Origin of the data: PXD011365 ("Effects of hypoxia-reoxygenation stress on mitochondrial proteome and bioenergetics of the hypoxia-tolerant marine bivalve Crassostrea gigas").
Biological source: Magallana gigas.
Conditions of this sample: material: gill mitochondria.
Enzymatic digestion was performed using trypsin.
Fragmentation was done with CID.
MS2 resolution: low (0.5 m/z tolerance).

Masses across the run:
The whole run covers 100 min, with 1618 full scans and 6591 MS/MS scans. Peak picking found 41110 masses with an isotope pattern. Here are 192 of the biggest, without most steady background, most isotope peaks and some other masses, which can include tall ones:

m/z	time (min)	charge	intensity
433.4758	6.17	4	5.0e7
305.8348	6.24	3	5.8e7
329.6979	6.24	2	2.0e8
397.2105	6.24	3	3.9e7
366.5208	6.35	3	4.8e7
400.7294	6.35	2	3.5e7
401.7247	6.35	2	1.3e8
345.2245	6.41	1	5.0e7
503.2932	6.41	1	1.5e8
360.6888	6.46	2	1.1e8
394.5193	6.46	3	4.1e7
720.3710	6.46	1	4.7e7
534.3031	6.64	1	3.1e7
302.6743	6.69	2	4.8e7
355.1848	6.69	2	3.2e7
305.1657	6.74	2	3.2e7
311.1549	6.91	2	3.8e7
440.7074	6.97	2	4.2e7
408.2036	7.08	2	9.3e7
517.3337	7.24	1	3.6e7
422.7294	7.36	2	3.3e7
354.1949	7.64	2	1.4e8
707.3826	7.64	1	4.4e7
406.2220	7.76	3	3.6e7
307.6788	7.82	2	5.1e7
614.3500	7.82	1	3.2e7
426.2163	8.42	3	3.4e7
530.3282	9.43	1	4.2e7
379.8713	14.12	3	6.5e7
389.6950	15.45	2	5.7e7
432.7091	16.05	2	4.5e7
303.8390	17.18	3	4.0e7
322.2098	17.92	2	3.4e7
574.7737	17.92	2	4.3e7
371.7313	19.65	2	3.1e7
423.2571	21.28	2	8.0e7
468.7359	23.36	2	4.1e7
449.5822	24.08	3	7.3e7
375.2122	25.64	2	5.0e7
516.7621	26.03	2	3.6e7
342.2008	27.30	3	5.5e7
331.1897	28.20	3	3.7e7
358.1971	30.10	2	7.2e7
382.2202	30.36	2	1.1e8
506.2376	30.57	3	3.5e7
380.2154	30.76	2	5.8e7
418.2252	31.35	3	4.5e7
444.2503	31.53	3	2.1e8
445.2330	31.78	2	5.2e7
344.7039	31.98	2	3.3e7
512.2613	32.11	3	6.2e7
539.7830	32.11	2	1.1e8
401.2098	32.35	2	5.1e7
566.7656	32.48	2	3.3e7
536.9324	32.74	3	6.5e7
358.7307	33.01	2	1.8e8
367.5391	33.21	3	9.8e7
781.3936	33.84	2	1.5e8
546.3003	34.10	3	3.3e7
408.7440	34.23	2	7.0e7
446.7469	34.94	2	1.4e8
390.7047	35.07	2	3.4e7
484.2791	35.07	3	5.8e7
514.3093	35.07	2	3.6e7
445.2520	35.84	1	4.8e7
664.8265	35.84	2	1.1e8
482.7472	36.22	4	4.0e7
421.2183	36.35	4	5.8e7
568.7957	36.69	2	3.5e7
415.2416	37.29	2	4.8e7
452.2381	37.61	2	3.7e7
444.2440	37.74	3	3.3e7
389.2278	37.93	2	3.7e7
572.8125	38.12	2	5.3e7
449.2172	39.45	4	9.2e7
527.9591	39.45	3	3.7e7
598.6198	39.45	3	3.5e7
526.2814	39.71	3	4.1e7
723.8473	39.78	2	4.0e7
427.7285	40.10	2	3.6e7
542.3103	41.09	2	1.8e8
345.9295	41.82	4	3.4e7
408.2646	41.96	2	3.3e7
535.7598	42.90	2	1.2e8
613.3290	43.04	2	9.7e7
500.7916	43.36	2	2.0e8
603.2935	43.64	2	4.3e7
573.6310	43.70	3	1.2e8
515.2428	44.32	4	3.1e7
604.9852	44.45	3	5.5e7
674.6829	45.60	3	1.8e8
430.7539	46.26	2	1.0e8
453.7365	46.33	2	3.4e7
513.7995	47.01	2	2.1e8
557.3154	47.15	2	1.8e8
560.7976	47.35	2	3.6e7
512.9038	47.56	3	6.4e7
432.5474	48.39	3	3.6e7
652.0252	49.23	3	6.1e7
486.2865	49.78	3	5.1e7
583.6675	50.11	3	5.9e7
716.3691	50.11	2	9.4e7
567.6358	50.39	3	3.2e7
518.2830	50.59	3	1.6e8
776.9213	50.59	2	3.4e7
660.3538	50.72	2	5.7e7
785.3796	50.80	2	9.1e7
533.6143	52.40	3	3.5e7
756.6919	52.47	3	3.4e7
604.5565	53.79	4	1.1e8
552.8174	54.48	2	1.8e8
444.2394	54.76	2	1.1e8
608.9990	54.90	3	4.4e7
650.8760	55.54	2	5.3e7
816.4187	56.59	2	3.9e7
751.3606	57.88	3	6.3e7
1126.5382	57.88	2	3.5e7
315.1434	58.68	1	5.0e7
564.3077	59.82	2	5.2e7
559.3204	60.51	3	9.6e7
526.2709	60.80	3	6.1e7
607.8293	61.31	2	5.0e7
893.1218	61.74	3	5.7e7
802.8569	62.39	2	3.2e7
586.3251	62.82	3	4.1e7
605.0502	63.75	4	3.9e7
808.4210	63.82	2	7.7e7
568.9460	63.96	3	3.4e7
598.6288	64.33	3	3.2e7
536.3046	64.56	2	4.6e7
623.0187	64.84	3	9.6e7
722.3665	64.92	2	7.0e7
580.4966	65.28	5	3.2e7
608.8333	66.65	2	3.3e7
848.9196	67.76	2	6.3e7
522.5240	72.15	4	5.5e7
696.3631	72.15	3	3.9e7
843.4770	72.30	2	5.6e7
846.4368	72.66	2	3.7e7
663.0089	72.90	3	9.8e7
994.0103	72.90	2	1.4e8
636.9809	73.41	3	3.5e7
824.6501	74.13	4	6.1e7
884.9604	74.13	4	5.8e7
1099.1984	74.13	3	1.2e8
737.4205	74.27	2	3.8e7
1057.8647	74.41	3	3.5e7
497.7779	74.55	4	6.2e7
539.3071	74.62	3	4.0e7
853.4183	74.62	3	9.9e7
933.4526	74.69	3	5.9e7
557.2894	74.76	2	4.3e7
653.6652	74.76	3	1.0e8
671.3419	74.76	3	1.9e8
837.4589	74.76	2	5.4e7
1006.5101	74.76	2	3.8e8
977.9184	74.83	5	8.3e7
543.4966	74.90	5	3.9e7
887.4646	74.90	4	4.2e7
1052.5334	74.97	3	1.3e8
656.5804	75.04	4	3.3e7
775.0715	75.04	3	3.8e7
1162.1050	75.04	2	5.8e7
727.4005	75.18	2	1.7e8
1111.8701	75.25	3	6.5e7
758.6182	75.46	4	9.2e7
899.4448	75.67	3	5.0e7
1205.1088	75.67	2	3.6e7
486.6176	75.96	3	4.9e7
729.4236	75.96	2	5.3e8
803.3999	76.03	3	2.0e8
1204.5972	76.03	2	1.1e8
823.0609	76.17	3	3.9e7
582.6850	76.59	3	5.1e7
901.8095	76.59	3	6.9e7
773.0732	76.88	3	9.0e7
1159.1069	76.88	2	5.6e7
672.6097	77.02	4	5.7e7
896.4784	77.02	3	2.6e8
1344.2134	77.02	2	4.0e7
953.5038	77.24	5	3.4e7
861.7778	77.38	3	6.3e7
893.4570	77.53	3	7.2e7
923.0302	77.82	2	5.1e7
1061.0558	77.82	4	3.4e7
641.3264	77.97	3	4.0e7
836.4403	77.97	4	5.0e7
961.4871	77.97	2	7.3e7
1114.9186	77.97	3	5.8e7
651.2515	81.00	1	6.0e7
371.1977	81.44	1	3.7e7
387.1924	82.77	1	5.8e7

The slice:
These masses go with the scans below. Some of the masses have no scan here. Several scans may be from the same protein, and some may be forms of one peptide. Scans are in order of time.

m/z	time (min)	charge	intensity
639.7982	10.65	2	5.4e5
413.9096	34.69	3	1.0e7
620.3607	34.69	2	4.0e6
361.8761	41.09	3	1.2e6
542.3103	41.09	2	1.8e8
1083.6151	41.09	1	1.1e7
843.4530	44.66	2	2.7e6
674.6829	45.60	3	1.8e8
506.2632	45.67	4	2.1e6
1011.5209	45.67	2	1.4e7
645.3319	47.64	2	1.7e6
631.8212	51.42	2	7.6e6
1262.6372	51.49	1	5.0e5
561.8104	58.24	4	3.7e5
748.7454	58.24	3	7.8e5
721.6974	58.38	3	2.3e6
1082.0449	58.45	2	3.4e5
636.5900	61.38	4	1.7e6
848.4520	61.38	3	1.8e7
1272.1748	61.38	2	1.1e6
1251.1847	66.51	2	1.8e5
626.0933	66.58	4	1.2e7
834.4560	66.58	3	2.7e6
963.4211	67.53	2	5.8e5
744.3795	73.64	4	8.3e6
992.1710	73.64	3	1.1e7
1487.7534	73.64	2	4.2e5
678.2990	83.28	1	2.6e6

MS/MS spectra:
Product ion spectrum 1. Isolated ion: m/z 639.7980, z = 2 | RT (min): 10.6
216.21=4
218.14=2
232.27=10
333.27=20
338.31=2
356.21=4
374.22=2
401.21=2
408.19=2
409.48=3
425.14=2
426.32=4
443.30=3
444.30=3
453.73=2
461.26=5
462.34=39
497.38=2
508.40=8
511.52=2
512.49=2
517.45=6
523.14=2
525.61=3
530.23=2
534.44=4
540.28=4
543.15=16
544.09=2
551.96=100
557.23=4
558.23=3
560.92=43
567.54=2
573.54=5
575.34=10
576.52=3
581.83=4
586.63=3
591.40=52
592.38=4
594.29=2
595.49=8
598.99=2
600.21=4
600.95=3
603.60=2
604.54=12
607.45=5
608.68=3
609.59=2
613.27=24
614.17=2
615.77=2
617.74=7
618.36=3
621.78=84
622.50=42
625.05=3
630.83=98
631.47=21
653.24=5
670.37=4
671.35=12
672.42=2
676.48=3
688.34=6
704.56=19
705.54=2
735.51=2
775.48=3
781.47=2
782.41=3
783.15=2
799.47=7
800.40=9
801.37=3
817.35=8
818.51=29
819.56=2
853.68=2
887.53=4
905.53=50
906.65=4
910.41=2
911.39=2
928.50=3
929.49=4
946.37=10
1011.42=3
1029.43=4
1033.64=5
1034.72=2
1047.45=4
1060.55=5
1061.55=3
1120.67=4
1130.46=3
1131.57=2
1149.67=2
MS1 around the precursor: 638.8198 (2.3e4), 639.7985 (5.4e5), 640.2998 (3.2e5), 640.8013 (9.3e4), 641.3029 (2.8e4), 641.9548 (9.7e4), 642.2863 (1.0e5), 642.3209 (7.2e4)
Suggested sequence: ASSQSNLEETGR (very high, 99%)
Protein: ATP synthase subunit alpha (CGI_10024501, K1R6Z7, Magallana gigas)
Peak identities: y2 = 232.27, y3 = 333.27, y4 = 462.34, y5 = 591.40, y6 = 704.56, y7 = 818.51, y8 = 905.53, y9 = 1033.64, y10 = 1120.67, y10^2 = 560.92, y11^2 = 604.54, b4 = 374.22, b5 = 461.26, b6 = 575.34, b7 = 688.34, b9 = 946.37, b10 = 1047.45, y8-18 = 887.53, y10-18^2 = 551.96, b4-18 = 356.21, b5-18 = 443.30, b6-18 = 557.23, b7-18 = 670.37, b7-17 = 671.35, b8-18 = 799.47, b8-17 = 800.40, b9-18 = 928.50, b9-17 = 929.49, a3 = 218.14, precursor-18^2 = 630.83, b6+i = 576.52, y5+i = 592.38, b7-17+i = 672.42, y6+i = 705.54, y7+i = 819.56, y8+i = 906.65, y9+i = 1034.72

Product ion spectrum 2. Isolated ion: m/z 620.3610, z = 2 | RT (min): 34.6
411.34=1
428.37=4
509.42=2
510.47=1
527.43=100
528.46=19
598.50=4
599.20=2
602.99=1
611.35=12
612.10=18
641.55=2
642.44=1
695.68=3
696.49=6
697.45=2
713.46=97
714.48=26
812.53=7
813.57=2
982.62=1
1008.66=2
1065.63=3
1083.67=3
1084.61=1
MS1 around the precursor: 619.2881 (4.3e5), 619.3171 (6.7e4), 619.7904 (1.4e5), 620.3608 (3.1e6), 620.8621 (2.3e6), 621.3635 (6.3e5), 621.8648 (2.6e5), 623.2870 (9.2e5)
Suggested sequence: RTGAIVDVPVGR (very high, 99%)
Protein: ATP synthase subunit alpha (CGI_10024501, K1R6Z7, Magallana gigas)
Peak identities: y4 = 428.37, y5 = 527.43, y11 = 1083.67, b6 = 598.50, b7 = 713.46, b8 = 812.53, b10 = 1008.66, y4-17 = 411.34, y5-18 = 509.42, b7-17 = 696.49, precursor-18^2 = 611.35, y5+i = 528.46, b7-17+i = 697.45, b7+i = 714.48, b8+i = 813.57, y11+i = 1084.61

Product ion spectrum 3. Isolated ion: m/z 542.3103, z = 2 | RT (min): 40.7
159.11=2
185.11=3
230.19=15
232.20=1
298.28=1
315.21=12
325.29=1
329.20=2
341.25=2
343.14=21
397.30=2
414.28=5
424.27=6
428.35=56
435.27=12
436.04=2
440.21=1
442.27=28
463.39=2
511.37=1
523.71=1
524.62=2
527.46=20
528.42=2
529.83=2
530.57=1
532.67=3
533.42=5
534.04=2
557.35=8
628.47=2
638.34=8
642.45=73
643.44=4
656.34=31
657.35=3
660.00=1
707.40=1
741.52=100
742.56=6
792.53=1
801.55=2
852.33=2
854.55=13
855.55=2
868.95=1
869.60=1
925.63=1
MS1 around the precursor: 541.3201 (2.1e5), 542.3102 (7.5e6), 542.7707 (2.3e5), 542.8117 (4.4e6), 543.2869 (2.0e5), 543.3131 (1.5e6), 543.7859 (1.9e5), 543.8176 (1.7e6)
Against scan 2, the neutral mass is about 156.10 Da lighter. Recurring here: that scan's y4 and y5. Shifted by that mass: that scan's b6 to 442.27 (b5 here), b7 to 557.35 (b6 here), b8 to 656.34 (b7 here).
Suggested sequence: TGAIVDVPVGR (very high, 99%)
Protein: ATP synthase subunit alpha (CGI_10024501, K1R6Z7, Magallana gigas)
Peak identities: y2 = 232.20, y4 = 428.35, y5 = 527.46, y6 = 642.45, y7 = 741.52, y8 = 854.55, b3 = 230.19, b4 = 343.14, b5 = 442.27, b6 = 557.35, b7 = 656.34, b5-18 = 424.27, b7-18 = 638.34, a4 = 315.21, a5 = 414.28, precursor-18^2 = 533.42, y5+i = 528.42, y6+i = 643.44, b7+i = 657.35, y7+i = 742.56, y8+i = 855.55

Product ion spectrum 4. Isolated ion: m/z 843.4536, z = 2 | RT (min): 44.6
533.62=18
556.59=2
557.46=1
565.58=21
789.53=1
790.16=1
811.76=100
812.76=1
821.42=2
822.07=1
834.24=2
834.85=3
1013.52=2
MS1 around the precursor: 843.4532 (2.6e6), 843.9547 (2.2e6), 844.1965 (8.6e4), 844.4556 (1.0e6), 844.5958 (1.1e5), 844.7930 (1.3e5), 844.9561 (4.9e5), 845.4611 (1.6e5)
Suggested sequence: TGAIVDVPVGREM[+15.9949]LGR (low, 60%); or none of these (low, 40%)
Protein: ATP synthase subunit alpha (CGI_10024501, K1R6Z7, Magallana gigas), if the peptide is right
Peak identities: y10^2 = 565.58, b11^2 = 533.62

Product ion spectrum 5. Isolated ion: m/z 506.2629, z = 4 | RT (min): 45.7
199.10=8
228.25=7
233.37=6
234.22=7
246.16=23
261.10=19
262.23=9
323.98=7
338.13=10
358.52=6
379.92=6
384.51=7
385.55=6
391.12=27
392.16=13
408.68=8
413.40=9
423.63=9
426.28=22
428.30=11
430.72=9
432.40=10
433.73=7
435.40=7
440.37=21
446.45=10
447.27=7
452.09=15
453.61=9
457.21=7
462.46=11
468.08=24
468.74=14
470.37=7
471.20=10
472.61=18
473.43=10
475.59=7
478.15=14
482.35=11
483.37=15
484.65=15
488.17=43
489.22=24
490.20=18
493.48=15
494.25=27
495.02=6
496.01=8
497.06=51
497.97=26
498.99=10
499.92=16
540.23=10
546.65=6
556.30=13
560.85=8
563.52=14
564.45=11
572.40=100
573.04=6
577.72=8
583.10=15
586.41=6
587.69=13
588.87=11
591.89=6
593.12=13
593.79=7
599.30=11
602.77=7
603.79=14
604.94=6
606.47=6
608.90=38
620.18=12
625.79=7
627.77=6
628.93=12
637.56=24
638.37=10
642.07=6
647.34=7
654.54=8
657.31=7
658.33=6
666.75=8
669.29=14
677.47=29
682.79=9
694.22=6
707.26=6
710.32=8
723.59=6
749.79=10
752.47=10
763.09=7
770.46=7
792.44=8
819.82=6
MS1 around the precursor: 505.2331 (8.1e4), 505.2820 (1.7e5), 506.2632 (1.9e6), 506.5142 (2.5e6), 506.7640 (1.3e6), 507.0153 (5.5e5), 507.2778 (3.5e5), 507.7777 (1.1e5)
Suggested sequence: VVDALGNPIDGRGPVNTDGR (high, 90%)
Protein: ATP synthase subunit alpha (CGI_10024501, K1R6Z7, Magallana gigas)
Peak identities: y11^2 = 572.40, y12^2 = 628.93, y13^2 = 677.47, y18^3 = 608.90, b2 = 199.10, b7 = 669.29

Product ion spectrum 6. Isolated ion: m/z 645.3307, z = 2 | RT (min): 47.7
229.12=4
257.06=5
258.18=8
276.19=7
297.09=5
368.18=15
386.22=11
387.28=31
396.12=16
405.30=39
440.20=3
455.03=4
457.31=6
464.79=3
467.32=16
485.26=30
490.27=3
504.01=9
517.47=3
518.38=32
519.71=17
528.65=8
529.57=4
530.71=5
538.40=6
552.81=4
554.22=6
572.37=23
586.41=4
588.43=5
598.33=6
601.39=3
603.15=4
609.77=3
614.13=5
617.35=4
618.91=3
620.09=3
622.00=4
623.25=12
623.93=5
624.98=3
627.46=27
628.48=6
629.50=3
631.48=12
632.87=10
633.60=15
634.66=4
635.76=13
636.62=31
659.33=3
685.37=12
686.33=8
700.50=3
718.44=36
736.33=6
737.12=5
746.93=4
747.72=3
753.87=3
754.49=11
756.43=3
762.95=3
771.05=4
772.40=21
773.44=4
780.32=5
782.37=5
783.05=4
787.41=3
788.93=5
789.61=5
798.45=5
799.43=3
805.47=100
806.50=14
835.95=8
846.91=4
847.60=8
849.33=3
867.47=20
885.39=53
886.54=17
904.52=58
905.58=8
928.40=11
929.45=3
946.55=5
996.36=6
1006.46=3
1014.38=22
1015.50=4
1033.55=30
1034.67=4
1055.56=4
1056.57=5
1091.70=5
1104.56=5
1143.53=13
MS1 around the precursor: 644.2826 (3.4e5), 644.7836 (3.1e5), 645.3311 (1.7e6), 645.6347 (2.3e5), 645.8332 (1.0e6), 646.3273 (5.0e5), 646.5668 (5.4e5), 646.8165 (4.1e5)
Suggested sequence: GGAAEVSSILEEK (very high, 99%)
Protein: ATP synthase subunit alpha (CGI_10024501, K1R6Z7, Magallana gigas)
Peak identities: y2 = 276.19, y3 = 405.30, y4 = 518.38, y5 = 631.48, y6 = 718.44, y7 = 805.47, y8 = 904.52, y9 = 1033.55, y10 = 1104.56, b4 = 257.06, b5 = 386.22, b6 = 485.26, b7 = 572.37, b8 = 659.33, b9 = 772.40, b10 = 885.39, b12 = 1143.53, y2-18 = 258.18, y6-18 = 700.50, y7-18 = 787.41, b5-18 = 368.18, b6-18 = 467.32, b7-18 = 554.22, b9-18 = 754.49, b10-18 = 867.47, a4 = 229.12, precursor-18^2 = 636.62, b9+i = 773.44, y7+i = 806.50, y8+i = 905.58, y9+i = 1034.67

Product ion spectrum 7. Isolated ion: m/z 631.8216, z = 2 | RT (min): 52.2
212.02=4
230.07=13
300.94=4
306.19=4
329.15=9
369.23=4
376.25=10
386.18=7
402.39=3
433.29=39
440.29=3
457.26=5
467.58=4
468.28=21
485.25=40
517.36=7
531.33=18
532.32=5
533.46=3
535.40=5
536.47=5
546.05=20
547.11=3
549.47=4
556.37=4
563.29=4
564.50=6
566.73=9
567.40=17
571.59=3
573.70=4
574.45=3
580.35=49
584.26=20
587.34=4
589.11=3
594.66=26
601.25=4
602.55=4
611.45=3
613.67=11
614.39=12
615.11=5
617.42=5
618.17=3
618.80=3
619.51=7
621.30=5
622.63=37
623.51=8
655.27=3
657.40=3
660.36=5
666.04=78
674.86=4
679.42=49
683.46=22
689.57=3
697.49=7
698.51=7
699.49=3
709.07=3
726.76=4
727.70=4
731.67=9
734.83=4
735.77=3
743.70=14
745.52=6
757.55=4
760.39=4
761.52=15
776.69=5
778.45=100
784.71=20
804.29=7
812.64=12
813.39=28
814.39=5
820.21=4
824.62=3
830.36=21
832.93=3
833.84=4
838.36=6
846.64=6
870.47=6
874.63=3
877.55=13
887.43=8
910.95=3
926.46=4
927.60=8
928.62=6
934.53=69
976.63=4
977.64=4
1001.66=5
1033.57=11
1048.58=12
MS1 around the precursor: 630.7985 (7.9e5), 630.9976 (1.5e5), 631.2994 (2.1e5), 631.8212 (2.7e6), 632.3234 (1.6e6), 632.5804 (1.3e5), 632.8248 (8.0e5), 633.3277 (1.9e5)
Suggested sequence: DNVGVVVFGNDK (very high, 99%)
Protein: ATP synthase subunit alpha (CGI_10024501, K1R6Z7, Magallana gigas)
Peak identities: y3 = 376.25, y4 = 433.29, y5 = 580.35, y6 = 679.42, y7 = 778.45, y8 = 877.55, y9 = 934.53, y10 = 1033.57, b2 = 230.07, b3 = 329.15, b4 = 386.18, b5 = 485.25, b6 = 584.26, b7 = 683.46, b8 = 830.36, b9 = 887.43, b10 = 1001.66, y5-17 = 563.29, y7-18 = 760.39, b2-18 = 212.02, b4-17 = 369.23, b5-17 = 468.28, b6-17 = 567.40, b8-17 = 813.39, b9-17 = 870.47, a5 = 457.26, a6 = 556.37, precursor-18^2 = 622.63, b8-17+i = 814.39

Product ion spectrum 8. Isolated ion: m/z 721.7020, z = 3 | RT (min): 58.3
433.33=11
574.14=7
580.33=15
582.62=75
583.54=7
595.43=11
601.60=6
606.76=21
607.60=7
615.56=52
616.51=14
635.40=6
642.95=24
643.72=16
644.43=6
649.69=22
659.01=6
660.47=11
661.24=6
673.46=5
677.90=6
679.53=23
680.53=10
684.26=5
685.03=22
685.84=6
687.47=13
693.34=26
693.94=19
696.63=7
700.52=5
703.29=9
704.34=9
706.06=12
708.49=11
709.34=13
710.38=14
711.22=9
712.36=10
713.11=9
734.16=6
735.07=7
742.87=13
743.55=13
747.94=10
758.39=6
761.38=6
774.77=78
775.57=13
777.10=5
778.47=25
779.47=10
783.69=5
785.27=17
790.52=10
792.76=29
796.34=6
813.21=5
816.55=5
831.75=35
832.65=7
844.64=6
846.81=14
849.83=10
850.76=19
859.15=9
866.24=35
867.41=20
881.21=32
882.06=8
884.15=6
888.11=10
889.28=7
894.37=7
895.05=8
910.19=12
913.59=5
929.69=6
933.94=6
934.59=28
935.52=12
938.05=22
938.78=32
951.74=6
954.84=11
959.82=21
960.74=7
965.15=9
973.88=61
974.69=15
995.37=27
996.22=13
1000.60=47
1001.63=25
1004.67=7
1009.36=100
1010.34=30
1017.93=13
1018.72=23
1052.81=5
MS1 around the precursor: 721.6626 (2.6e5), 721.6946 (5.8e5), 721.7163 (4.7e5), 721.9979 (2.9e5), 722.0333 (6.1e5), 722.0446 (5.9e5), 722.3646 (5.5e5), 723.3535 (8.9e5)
Relative to scan 7, the neutral mass is about 900.46 Da heavier. The peaks in common include that scan's y4, y5, y6, y7 and y9.
Suggested sequence: GM[+15.9949]ALNLERDNVGVVVFGNDK (very high, 99%)
Protein: ATP synthase subunit alpha (CGI_10024501, K1R6Z7, Magallana gigas)
Peak identities: y4 = 433.33, y5 = 580.33, y6 = 679.53, y7 = 778.47, y9 = 934.59, y14^2 = 774.77, y16^2 = 888.11, b11^2 = 615.56, b13^2 = 693.34, b14^2 = 742.87, b15^2 = 792.76, b16^2 = 866.24, b18^2 = 951.74, b19^2 = 1009.36, y6+i = 680.53, y7+i = 779.47, y9+i = 935.52

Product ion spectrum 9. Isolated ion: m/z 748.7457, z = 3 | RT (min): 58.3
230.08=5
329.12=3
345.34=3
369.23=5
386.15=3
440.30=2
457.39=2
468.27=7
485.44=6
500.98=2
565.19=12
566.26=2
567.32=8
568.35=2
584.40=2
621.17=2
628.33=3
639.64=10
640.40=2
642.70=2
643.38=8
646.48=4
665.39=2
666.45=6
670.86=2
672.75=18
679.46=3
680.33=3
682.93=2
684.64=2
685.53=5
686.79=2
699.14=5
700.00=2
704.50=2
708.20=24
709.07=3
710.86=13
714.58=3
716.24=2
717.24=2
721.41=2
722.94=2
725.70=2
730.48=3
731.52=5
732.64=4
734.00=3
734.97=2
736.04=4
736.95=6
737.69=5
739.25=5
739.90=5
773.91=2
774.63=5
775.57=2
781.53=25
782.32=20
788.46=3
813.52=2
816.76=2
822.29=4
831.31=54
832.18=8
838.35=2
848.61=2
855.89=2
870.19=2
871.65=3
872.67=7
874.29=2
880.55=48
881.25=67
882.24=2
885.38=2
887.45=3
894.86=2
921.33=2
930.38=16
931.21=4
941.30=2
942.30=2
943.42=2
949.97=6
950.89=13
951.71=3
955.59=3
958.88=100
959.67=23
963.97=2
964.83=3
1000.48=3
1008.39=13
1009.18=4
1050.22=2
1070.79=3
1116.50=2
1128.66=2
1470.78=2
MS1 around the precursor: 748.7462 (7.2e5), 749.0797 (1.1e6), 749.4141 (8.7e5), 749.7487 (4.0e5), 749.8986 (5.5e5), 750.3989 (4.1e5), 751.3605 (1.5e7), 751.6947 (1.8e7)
Compared with scan 7, this peptide measures about 981.59 Da heavier. Recurring here: scan 7's b2, b3, b4 and b6.
Suggested sequence: DNVGVVVFGNDKLIKEGDVVK (very high, 99%)
Protein: ATP synthase subunit alpha (CGI_10024501, K1R6Z7, Magallana gigas)
Peak identities: y3 = 345.34, y6 = 646.48, y7 = 774.63, y10 = 1128.66, y10^2 = 565.19, y13^2 = 708.20, y14^2 = 781.53, y15^2 = 831.31, y16^2 = 880.55, y17^2 = 930.38, y18^2 = 958.88, y18^3 = 639.64, y19^2 = 1008.39, y19^3 = 672.75, y20^3 = 710.86, b2 = 230.08, b3 = 329.12, b4 = 386.15, b6 = 584.40, b11 = 1116.50, b14 = 1470.78, b14^2 = 736.04, b18^2 = 950.89, b4-17 = 369.23, b5-17 = 468.27, b6-17 = 567.32, b6-17+i = 568.35, y7+i = 775.57

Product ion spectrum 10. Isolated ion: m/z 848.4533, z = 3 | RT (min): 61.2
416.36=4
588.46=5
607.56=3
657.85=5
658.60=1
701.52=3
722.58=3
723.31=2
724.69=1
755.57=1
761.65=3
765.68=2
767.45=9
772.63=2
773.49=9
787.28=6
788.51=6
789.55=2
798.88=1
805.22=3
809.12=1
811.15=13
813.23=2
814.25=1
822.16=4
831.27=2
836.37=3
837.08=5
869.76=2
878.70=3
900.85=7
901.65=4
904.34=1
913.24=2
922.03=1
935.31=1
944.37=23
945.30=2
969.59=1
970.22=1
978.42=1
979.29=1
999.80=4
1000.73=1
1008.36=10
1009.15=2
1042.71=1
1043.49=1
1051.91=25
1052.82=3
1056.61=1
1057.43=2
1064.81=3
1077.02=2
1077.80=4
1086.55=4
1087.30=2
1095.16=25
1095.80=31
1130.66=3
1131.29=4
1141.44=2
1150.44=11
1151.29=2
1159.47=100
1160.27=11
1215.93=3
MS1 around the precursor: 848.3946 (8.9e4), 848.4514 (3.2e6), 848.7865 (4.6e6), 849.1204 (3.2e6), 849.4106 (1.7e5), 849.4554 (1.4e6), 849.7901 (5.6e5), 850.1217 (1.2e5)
Suggested sequence: ILGASSQSNLEETGRVLSIGDGIAR (very high, 99%)
Protein: ATP synthase subunit alpha (CGI_10024501, K1R6Z7, Magallana gigas)
Peak identities: y4 = 416.36, y6 = 588.46, y7 = 701.52, y8 = 788.51, y12^2 = 607.56, y14^2 = 722.58, y15^2 = 787.28, y18^2 = 944.37, y19^2 = 1008.36, y20^2 = 1051.91, y21^2 = 1095.16, y22^2 = 1130.66, y23^2 = 1159.47, y23^3 = 773.49, y24^2 = 1215.93, y24^3 = 811.15, b16^2 = 822.16, b17^2 = 878.70, b21^2 = 1064.81, y23-18^3 or y23-17^3 = 767.45, y8+i = 789.55

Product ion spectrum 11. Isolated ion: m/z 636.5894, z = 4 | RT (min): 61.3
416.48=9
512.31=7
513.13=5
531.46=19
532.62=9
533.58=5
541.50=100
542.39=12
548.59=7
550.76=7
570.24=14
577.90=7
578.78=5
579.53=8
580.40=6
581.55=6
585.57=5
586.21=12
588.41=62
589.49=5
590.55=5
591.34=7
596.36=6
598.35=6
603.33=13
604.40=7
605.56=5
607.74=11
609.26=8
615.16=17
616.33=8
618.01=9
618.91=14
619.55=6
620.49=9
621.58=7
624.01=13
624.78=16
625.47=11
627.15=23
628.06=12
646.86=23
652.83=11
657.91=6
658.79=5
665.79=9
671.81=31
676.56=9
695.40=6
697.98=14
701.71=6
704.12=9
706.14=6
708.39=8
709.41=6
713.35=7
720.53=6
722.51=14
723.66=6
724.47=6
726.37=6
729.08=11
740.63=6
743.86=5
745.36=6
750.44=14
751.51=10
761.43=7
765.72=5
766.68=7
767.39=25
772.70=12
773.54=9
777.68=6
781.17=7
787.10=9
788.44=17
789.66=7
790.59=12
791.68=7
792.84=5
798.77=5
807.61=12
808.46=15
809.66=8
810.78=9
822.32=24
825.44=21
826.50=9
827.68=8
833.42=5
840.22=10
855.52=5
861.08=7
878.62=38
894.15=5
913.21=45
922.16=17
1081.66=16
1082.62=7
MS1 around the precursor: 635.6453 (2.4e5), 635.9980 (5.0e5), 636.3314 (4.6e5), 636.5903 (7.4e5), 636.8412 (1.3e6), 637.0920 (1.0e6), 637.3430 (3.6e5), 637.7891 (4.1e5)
The same neutral mass as scan 10, at another charge and at about the same time. The peaks in common include that scan's b16^2, b17^2, y4, y6, y8, y12^2, y14^2 and y15^2.
Suggested sequence: ILGASSQSNLEETGRVLSIGDGIAR (very high, 99%)
Protein: ATP synthase subunit alpha (CGI_10024501, K1R6Z7, Magallana gigas)
Peak identities: y4 = 416.48, y5 = 531.46, y6 = 588.41, y8 = 788.44, y12^2 = 607.74, y14^2 = 722.51, y15^2 = 787.10, b15^2 = 772.70, b16^2 = 822.32, b17^2 = 878.62, b18^2 = 922.16, b18-18^2 = 913.21, y5+i = 532.62, y6+i = 589.49

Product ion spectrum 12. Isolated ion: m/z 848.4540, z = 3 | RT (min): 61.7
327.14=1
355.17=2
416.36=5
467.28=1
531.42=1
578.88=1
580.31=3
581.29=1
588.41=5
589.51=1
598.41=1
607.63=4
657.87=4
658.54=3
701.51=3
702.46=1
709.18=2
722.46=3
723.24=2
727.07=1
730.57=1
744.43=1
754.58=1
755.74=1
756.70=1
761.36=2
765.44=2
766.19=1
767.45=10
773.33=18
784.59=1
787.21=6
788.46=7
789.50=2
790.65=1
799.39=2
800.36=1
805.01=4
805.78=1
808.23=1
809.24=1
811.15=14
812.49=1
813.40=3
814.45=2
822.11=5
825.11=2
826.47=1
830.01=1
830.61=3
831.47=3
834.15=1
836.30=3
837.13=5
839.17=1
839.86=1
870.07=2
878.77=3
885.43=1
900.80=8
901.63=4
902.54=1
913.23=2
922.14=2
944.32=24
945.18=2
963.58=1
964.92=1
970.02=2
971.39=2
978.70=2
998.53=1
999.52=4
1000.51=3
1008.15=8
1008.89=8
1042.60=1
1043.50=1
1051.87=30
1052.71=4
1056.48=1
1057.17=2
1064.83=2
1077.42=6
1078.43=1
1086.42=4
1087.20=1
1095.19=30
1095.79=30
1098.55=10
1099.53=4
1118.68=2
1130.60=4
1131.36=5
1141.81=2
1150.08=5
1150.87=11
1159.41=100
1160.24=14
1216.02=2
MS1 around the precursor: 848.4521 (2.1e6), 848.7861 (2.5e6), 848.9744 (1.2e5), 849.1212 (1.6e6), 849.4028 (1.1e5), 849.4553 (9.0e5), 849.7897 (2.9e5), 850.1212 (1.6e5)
Same precursor as scan 10. The peaks in common include that scan's y18^2, y19^2, y20^2, y21^2, y22^2, y23^2, y23^3 and y24^3.
Suggested sequence: ILGASSQSNLEETGRVLSIGDGIAR (very high, 99%)
Protein: ATP synthase subunit alpha (CGI_10024501, K1R6Z7, Magallana gigas)
Peak identities: y4 = 416.36, y6 = 588.41, y7 = 701.51, y8 = 788.46, y12^2 = 607.63, y14^2 = 722.46, y15^2 = 787.21, y17^2 = 900.80, y18^2 = 944.32, y19^2 = 1008.15, y20^2 = 1051.87, y21^2 = 1095.19, y22^2 = 1130.60, y23^2 = 1159.41, y23^3 = 773.33, y24^3 = 811.15, b16^2 = 822.11, b17^2 = 878.77, b18^2 = 922.14, y6+i = 589.51, y7+i = 702.46, y8+i = 789.50

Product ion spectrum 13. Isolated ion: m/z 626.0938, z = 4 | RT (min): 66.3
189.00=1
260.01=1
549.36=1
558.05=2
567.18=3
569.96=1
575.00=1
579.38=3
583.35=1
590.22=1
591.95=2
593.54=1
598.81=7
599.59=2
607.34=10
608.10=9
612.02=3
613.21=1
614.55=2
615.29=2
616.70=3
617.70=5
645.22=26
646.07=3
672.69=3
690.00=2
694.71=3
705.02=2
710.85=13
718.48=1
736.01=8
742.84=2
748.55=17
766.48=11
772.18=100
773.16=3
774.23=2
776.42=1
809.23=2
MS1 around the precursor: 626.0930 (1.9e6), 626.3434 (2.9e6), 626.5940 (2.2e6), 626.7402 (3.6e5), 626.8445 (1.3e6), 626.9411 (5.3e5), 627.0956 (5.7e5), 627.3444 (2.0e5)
Suggested sequence: GMALNLERDNVGVVVFGNDKLIK (very high, 99%)
Protein: ATP synthase subunit alpha (CGI_10024501, K1R6Z7, Magallana gigas)
Peak identities: y11^2 = 616.70, y12^2 = 645.22, y13^2 = 694.71, y15^2 = 809.23, y16^3 = 591.95, y18^3 = 672.69, y21^3 = 772.18, b11^2 or y11-18^2 = 607.34, y19^3 or b20^3 = 710.85, y20^3 or b21^3 = 748.55

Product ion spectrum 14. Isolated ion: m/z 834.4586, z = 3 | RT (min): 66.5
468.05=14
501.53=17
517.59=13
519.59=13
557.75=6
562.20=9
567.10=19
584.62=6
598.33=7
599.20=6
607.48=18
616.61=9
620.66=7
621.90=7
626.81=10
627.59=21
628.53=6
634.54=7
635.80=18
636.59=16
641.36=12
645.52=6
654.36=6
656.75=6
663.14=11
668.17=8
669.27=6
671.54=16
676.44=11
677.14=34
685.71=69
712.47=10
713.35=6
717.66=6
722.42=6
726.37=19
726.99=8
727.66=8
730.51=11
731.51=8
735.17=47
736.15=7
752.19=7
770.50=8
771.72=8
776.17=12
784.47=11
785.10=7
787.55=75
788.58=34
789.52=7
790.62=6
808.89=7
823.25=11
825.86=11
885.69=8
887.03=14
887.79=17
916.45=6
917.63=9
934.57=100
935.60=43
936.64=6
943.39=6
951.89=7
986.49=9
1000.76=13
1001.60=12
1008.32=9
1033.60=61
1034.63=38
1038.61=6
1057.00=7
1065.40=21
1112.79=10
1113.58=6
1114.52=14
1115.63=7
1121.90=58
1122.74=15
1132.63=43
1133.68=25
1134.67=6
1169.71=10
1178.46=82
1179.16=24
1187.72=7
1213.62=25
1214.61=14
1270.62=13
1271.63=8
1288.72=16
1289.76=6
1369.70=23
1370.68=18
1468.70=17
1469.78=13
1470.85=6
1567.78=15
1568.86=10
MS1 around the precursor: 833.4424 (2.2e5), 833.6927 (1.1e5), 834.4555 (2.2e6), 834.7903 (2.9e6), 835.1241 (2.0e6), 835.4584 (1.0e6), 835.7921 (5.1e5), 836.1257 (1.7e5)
Suggested sequence: GMALNLERDNVGVVVFGNDKLIK (very high, 99%)
Protein: ATP synthase subunit alpha (CGI_10024501, K1R6Z7, Magallana gigas)
Peak identities: y6 = 730.51, y7 = 787.55, y8 = 934.57, y9 = 1033.60, y10 = 1132.63, y10^2 = 567.10, y11^2 = 616.61, y12 = 1288.72, y15^2 = 808.89, y18^2 = 1008.32, b10 = 1114.52, b11 = 1213.62, b12 = 1270.62, b12^2 = 635.80, b13 = 1369.70, b13^2 = 685.71, b14 = 1468.70, b14^2 = 735.17, b15 = 1567.78, b15^2 = 784.47, b22^2 = 1178.46, y6-18 = 712.47, y7-17 = 770.50, y8-18 = 916.45, b12-18^2 = 626.81, b13-18^2 = 676.44, y4 or y14^3 = 501.53, b11^2 or y11-18^2 = 607.48, y19^2 or b20^2 = 1065.40, b21-18^2 or y20-18^2 = 1112.79, y20^2 or b21^2 = 1121.90, y6-18+i = 713.35, y7+i = 788.58, y8+i = 935.60, y9+i = 1034.63, y10+i = 1133.68, b11+i = 1214.61, b12+i = 1271.63, y12+i = 1289.76, b13+i = 1370.68, b14+i = 1469.78, b15+i = 1568.86

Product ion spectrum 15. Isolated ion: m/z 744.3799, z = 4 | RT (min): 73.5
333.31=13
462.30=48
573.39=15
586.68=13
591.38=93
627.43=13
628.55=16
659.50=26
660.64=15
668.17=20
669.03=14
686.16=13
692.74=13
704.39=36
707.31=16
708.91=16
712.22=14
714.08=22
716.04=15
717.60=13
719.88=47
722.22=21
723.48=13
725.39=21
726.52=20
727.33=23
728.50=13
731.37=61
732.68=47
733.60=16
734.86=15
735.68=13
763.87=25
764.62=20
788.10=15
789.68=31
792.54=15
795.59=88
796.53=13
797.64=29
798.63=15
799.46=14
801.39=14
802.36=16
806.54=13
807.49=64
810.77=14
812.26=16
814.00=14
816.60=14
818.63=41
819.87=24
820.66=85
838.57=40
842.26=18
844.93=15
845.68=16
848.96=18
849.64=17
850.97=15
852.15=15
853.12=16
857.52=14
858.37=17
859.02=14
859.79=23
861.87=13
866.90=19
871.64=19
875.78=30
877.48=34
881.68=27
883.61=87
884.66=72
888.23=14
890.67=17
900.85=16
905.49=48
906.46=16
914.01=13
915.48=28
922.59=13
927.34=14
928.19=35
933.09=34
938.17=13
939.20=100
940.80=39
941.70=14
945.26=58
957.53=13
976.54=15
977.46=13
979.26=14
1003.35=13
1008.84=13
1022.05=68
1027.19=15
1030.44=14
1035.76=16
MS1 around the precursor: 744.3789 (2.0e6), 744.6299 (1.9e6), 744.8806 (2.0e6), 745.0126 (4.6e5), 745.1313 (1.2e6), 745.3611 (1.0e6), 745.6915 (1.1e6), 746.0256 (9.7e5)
Compared with scan 1, this peptide measures about 1695.91 Da heavier. Recurring here: that scan's y3, y4, y5, y6, y7 and y8.
Suggested sequence: AAGGAAEVSSILEEKILGASSQSNLEETGR (very high, 99%)
Protein: ATP synthase subunit alpha (CGI_10024501, K1R6Z7, Magallana gigas)
Peak identities: y3 = 333.31, y4 = 462.30, y5 = 591.38, y6 = 704.39, y7 = 818.63, y8 = 905.49, y16^2 = 845.68, y28^3 = 945.26, b8 = 627.43, b10 = 801.39, b17^2 = 820.66, b20^2 = 928.19, b22^2 = 1035.76, y8+i = 906.46

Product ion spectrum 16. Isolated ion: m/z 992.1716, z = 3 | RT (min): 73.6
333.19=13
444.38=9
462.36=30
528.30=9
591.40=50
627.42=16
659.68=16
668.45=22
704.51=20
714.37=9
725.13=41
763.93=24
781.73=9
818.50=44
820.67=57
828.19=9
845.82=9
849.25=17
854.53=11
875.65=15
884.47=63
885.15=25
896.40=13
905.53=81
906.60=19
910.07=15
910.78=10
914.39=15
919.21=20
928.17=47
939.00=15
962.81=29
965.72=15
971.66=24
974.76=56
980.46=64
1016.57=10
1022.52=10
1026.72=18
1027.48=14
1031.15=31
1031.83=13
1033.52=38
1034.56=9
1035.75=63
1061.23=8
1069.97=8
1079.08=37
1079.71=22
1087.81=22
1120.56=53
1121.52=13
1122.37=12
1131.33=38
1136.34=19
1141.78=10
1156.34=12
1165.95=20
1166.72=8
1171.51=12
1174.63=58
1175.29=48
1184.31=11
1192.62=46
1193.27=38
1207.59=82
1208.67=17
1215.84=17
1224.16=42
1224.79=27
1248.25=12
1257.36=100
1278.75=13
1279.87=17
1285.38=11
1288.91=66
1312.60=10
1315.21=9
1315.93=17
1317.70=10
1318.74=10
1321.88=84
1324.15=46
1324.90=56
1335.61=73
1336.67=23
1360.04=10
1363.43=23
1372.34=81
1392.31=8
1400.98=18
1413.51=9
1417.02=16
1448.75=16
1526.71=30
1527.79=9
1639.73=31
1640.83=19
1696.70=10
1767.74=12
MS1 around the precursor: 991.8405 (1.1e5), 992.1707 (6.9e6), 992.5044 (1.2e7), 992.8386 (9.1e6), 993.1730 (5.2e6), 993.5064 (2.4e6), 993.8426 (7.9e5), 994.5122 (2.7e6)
The same neutral mass as scan 15, at another charge and at about the same time. Shared peaks include scan 15's b22^2, y3, y4, y5, y6, y7, y8 and y16^2.
Suggested sequence: AAGGAAEVSSILEEKILGASSQSNLEETGR (very high, 99%)
Protein: ATP synthase subunit alpha (CGI_10024501, K1R6Z7, Magallana gigas)
Peak identities: y3 = 333.19, y4 = 462.36, y5 = 591.40, y6 = 704.51, y7 = 818.50, y8 = 905.53, y9 = 1033.52, y10 = 1120.56, y11 = 1207.59, y12 = 1278.75, y13 = 1335.61, y13^2 = 668.45, y14 = 1448.75, y15^2 = 781.73, y16^2 = 845.82, y17^2 = 910.07, y18^2 = 974.76, y19^2 = 1031.15, y20^2 = 1087.81, y21^2 = 1131.33, y22^2 = 1174.63, y23^2 = 1224.16, y24^2 = 1288.91, y25^2 = 1324.15, y26^2 = 1360.04, y28^2 = 1417.02, b7 = 528.30, b8 = 627.42, b9 = 714.37, b11 = 914.39, b16^2 = 763.93, b17^2 = 820.67, b18^2 = 849.25, b19^2 = 884.47, b20^2 = 928.17, b21^2 = 971.66, b22^2 = 1035.75, b23^2 = 1079.08, b24^2 = 1136.34, b25^2 = 1192.62, b26^2 = 1257.36, b27^2 = 1321.88, b28^2 = 1372.34, b29^2 = 1400.98, y24-18^2 = 1279.87, b11-18 = 896.40, b19-18^2 = 875.65, b20-18^2 = 919.21, b22-18^2 = 1026.72, b26-18^2 = 1248.25, b28-18^2 = 1363.43, y8+i = 906.60, y9+i = 1034.56, y10+i = 1121.52, y11+i = 1208.67, y13+i = 1336.67

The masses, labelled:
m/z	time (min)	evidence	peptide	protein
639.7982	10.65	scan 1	ASSQSNLEETGR	ATP synthase subunit alpha (K1R6Z7)
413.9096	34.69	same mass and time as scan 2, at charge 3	RTGAIVDVPVGR	ATP synthase subunit alpha (K1R6Z7)
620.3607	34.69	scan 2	RTGAIVDVPVGR	ATP synthase subunit alpha (K1R6Z7)
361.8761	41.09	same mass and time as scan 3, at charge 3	TGAIVDVPVGR	ATP synthase subunit alpha (K1R6Z7)
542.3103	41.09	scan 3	TGAIVDVPVGR	ATP synthase subunit alpha (K1R6Z7)
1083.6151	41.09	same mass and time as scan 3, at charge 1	TGAIVDVPVGR	ATP synthase subunit alpha (K1R6Z7)
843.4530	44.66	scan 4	TGAIVDVPVGREM[+15.9949]LGR (uncertain)	ATP synthase subunit alpha (K1R6Z7), if the peptide is right
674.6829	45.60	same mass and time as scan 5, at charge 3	VVDALGNPIDGRGPVNTDGR	ATP synthase subunit alpha (K1R6Z7)
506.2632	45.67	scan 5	VVDALGNPIDGRGPVNTDGR	ATP synthase subunit alpha (K1R6Z7)
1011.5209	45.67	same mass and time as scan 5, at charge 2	VVDALGNPIDGRGPVNTDGR	ATP synthase subunit alpha (K1R6Z7)
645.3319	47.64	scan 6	GGAAEVSSILEEK	ATP synthase subunit alpha (K1R6Z7)
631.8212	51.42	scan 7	DNVGVVVFGNDK	ATP synthase subunit alpha (K1R6Z7)
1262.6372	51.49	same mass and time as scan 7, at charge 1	DNVGVVVFGNDK	ATP synthase subunit alpha (K1R6Z7)
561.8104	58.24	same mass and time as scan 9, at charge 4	DNVGVVVFGNDKLIKEGDVVK	ATP synthase subunit alpha (K1R6Z7)
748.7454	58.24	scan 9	DNVGVVVFGNDKLIKEGDVVK	ATP synthase subunit alpha (K1R6Z7)
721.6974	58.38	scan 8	GM[+15.9949]ALNLERDNVGVVVFGNDK	ATP synthase subunit alpha (K1R6Z7)
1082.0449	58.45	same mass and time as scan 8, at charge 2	GM[+15.9949]ALNLERDNVGVVVFGNDK	ATP synthase subunit alpha (K1R6Z7)
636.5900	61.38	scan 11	ILGASSQSNLEETGRVLSIGDGIAR	ATP synthase subunit alpha (K1R6Z7)
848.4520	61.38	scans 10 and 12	ILGASSQSNLEETGRVLSIGDGIAR	ATP synthase subunit alpha (K1R6Z7)
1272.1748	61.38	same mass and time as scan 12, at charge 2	ILGASSQSNLEETGRVLSIGDGIAR	ATP synthase subunit alpha (K1R6Z7)
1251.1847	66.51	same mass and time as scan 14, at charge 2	GMALNLERDNVGVVVFGNDKLIK	ATP synthase subunit alpha (K1R6Z7)
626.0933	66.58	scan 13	GMALNLERDNVGVVVFGNDKLIK	ATP synthase subunit alpha (K1R6Z7)
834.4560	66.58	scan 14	GMALNLERDNVGVVVFGNDKLIK	ATP synthase subunit alpha (K1R6Z7)
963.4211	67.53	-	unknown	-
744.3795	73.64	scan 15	AAGGAAEVSSILEEKILGASSQSNLEETGR	ATP synthase subunit alpha (K1R6Z7)
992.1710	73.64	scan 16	AAGGAAEVSSILEEKILGASSQSNLEETGR	ATP synthase subunit alpha (K1R6Z7)
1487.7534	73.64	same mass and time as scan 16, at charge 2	AAGGAAEVSSILEEKILGASSQSNLEETGR	ATP synthase subunit alpha (K1R6Z7)
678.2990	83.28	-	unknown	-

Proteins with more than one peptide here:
- Scans 1, 2, 3, 5, 6, 7, 8, 9, 10, 11, 12, 13, 14, 15 and 16: 11 peptides of ATP synthase subunit alpha (CGI_10024501, K1R6Z7, Magallana gigas). These scans cover residues 44-83, 105-145 and 151-170 of its 553 residues. Scan 4 may belong here too.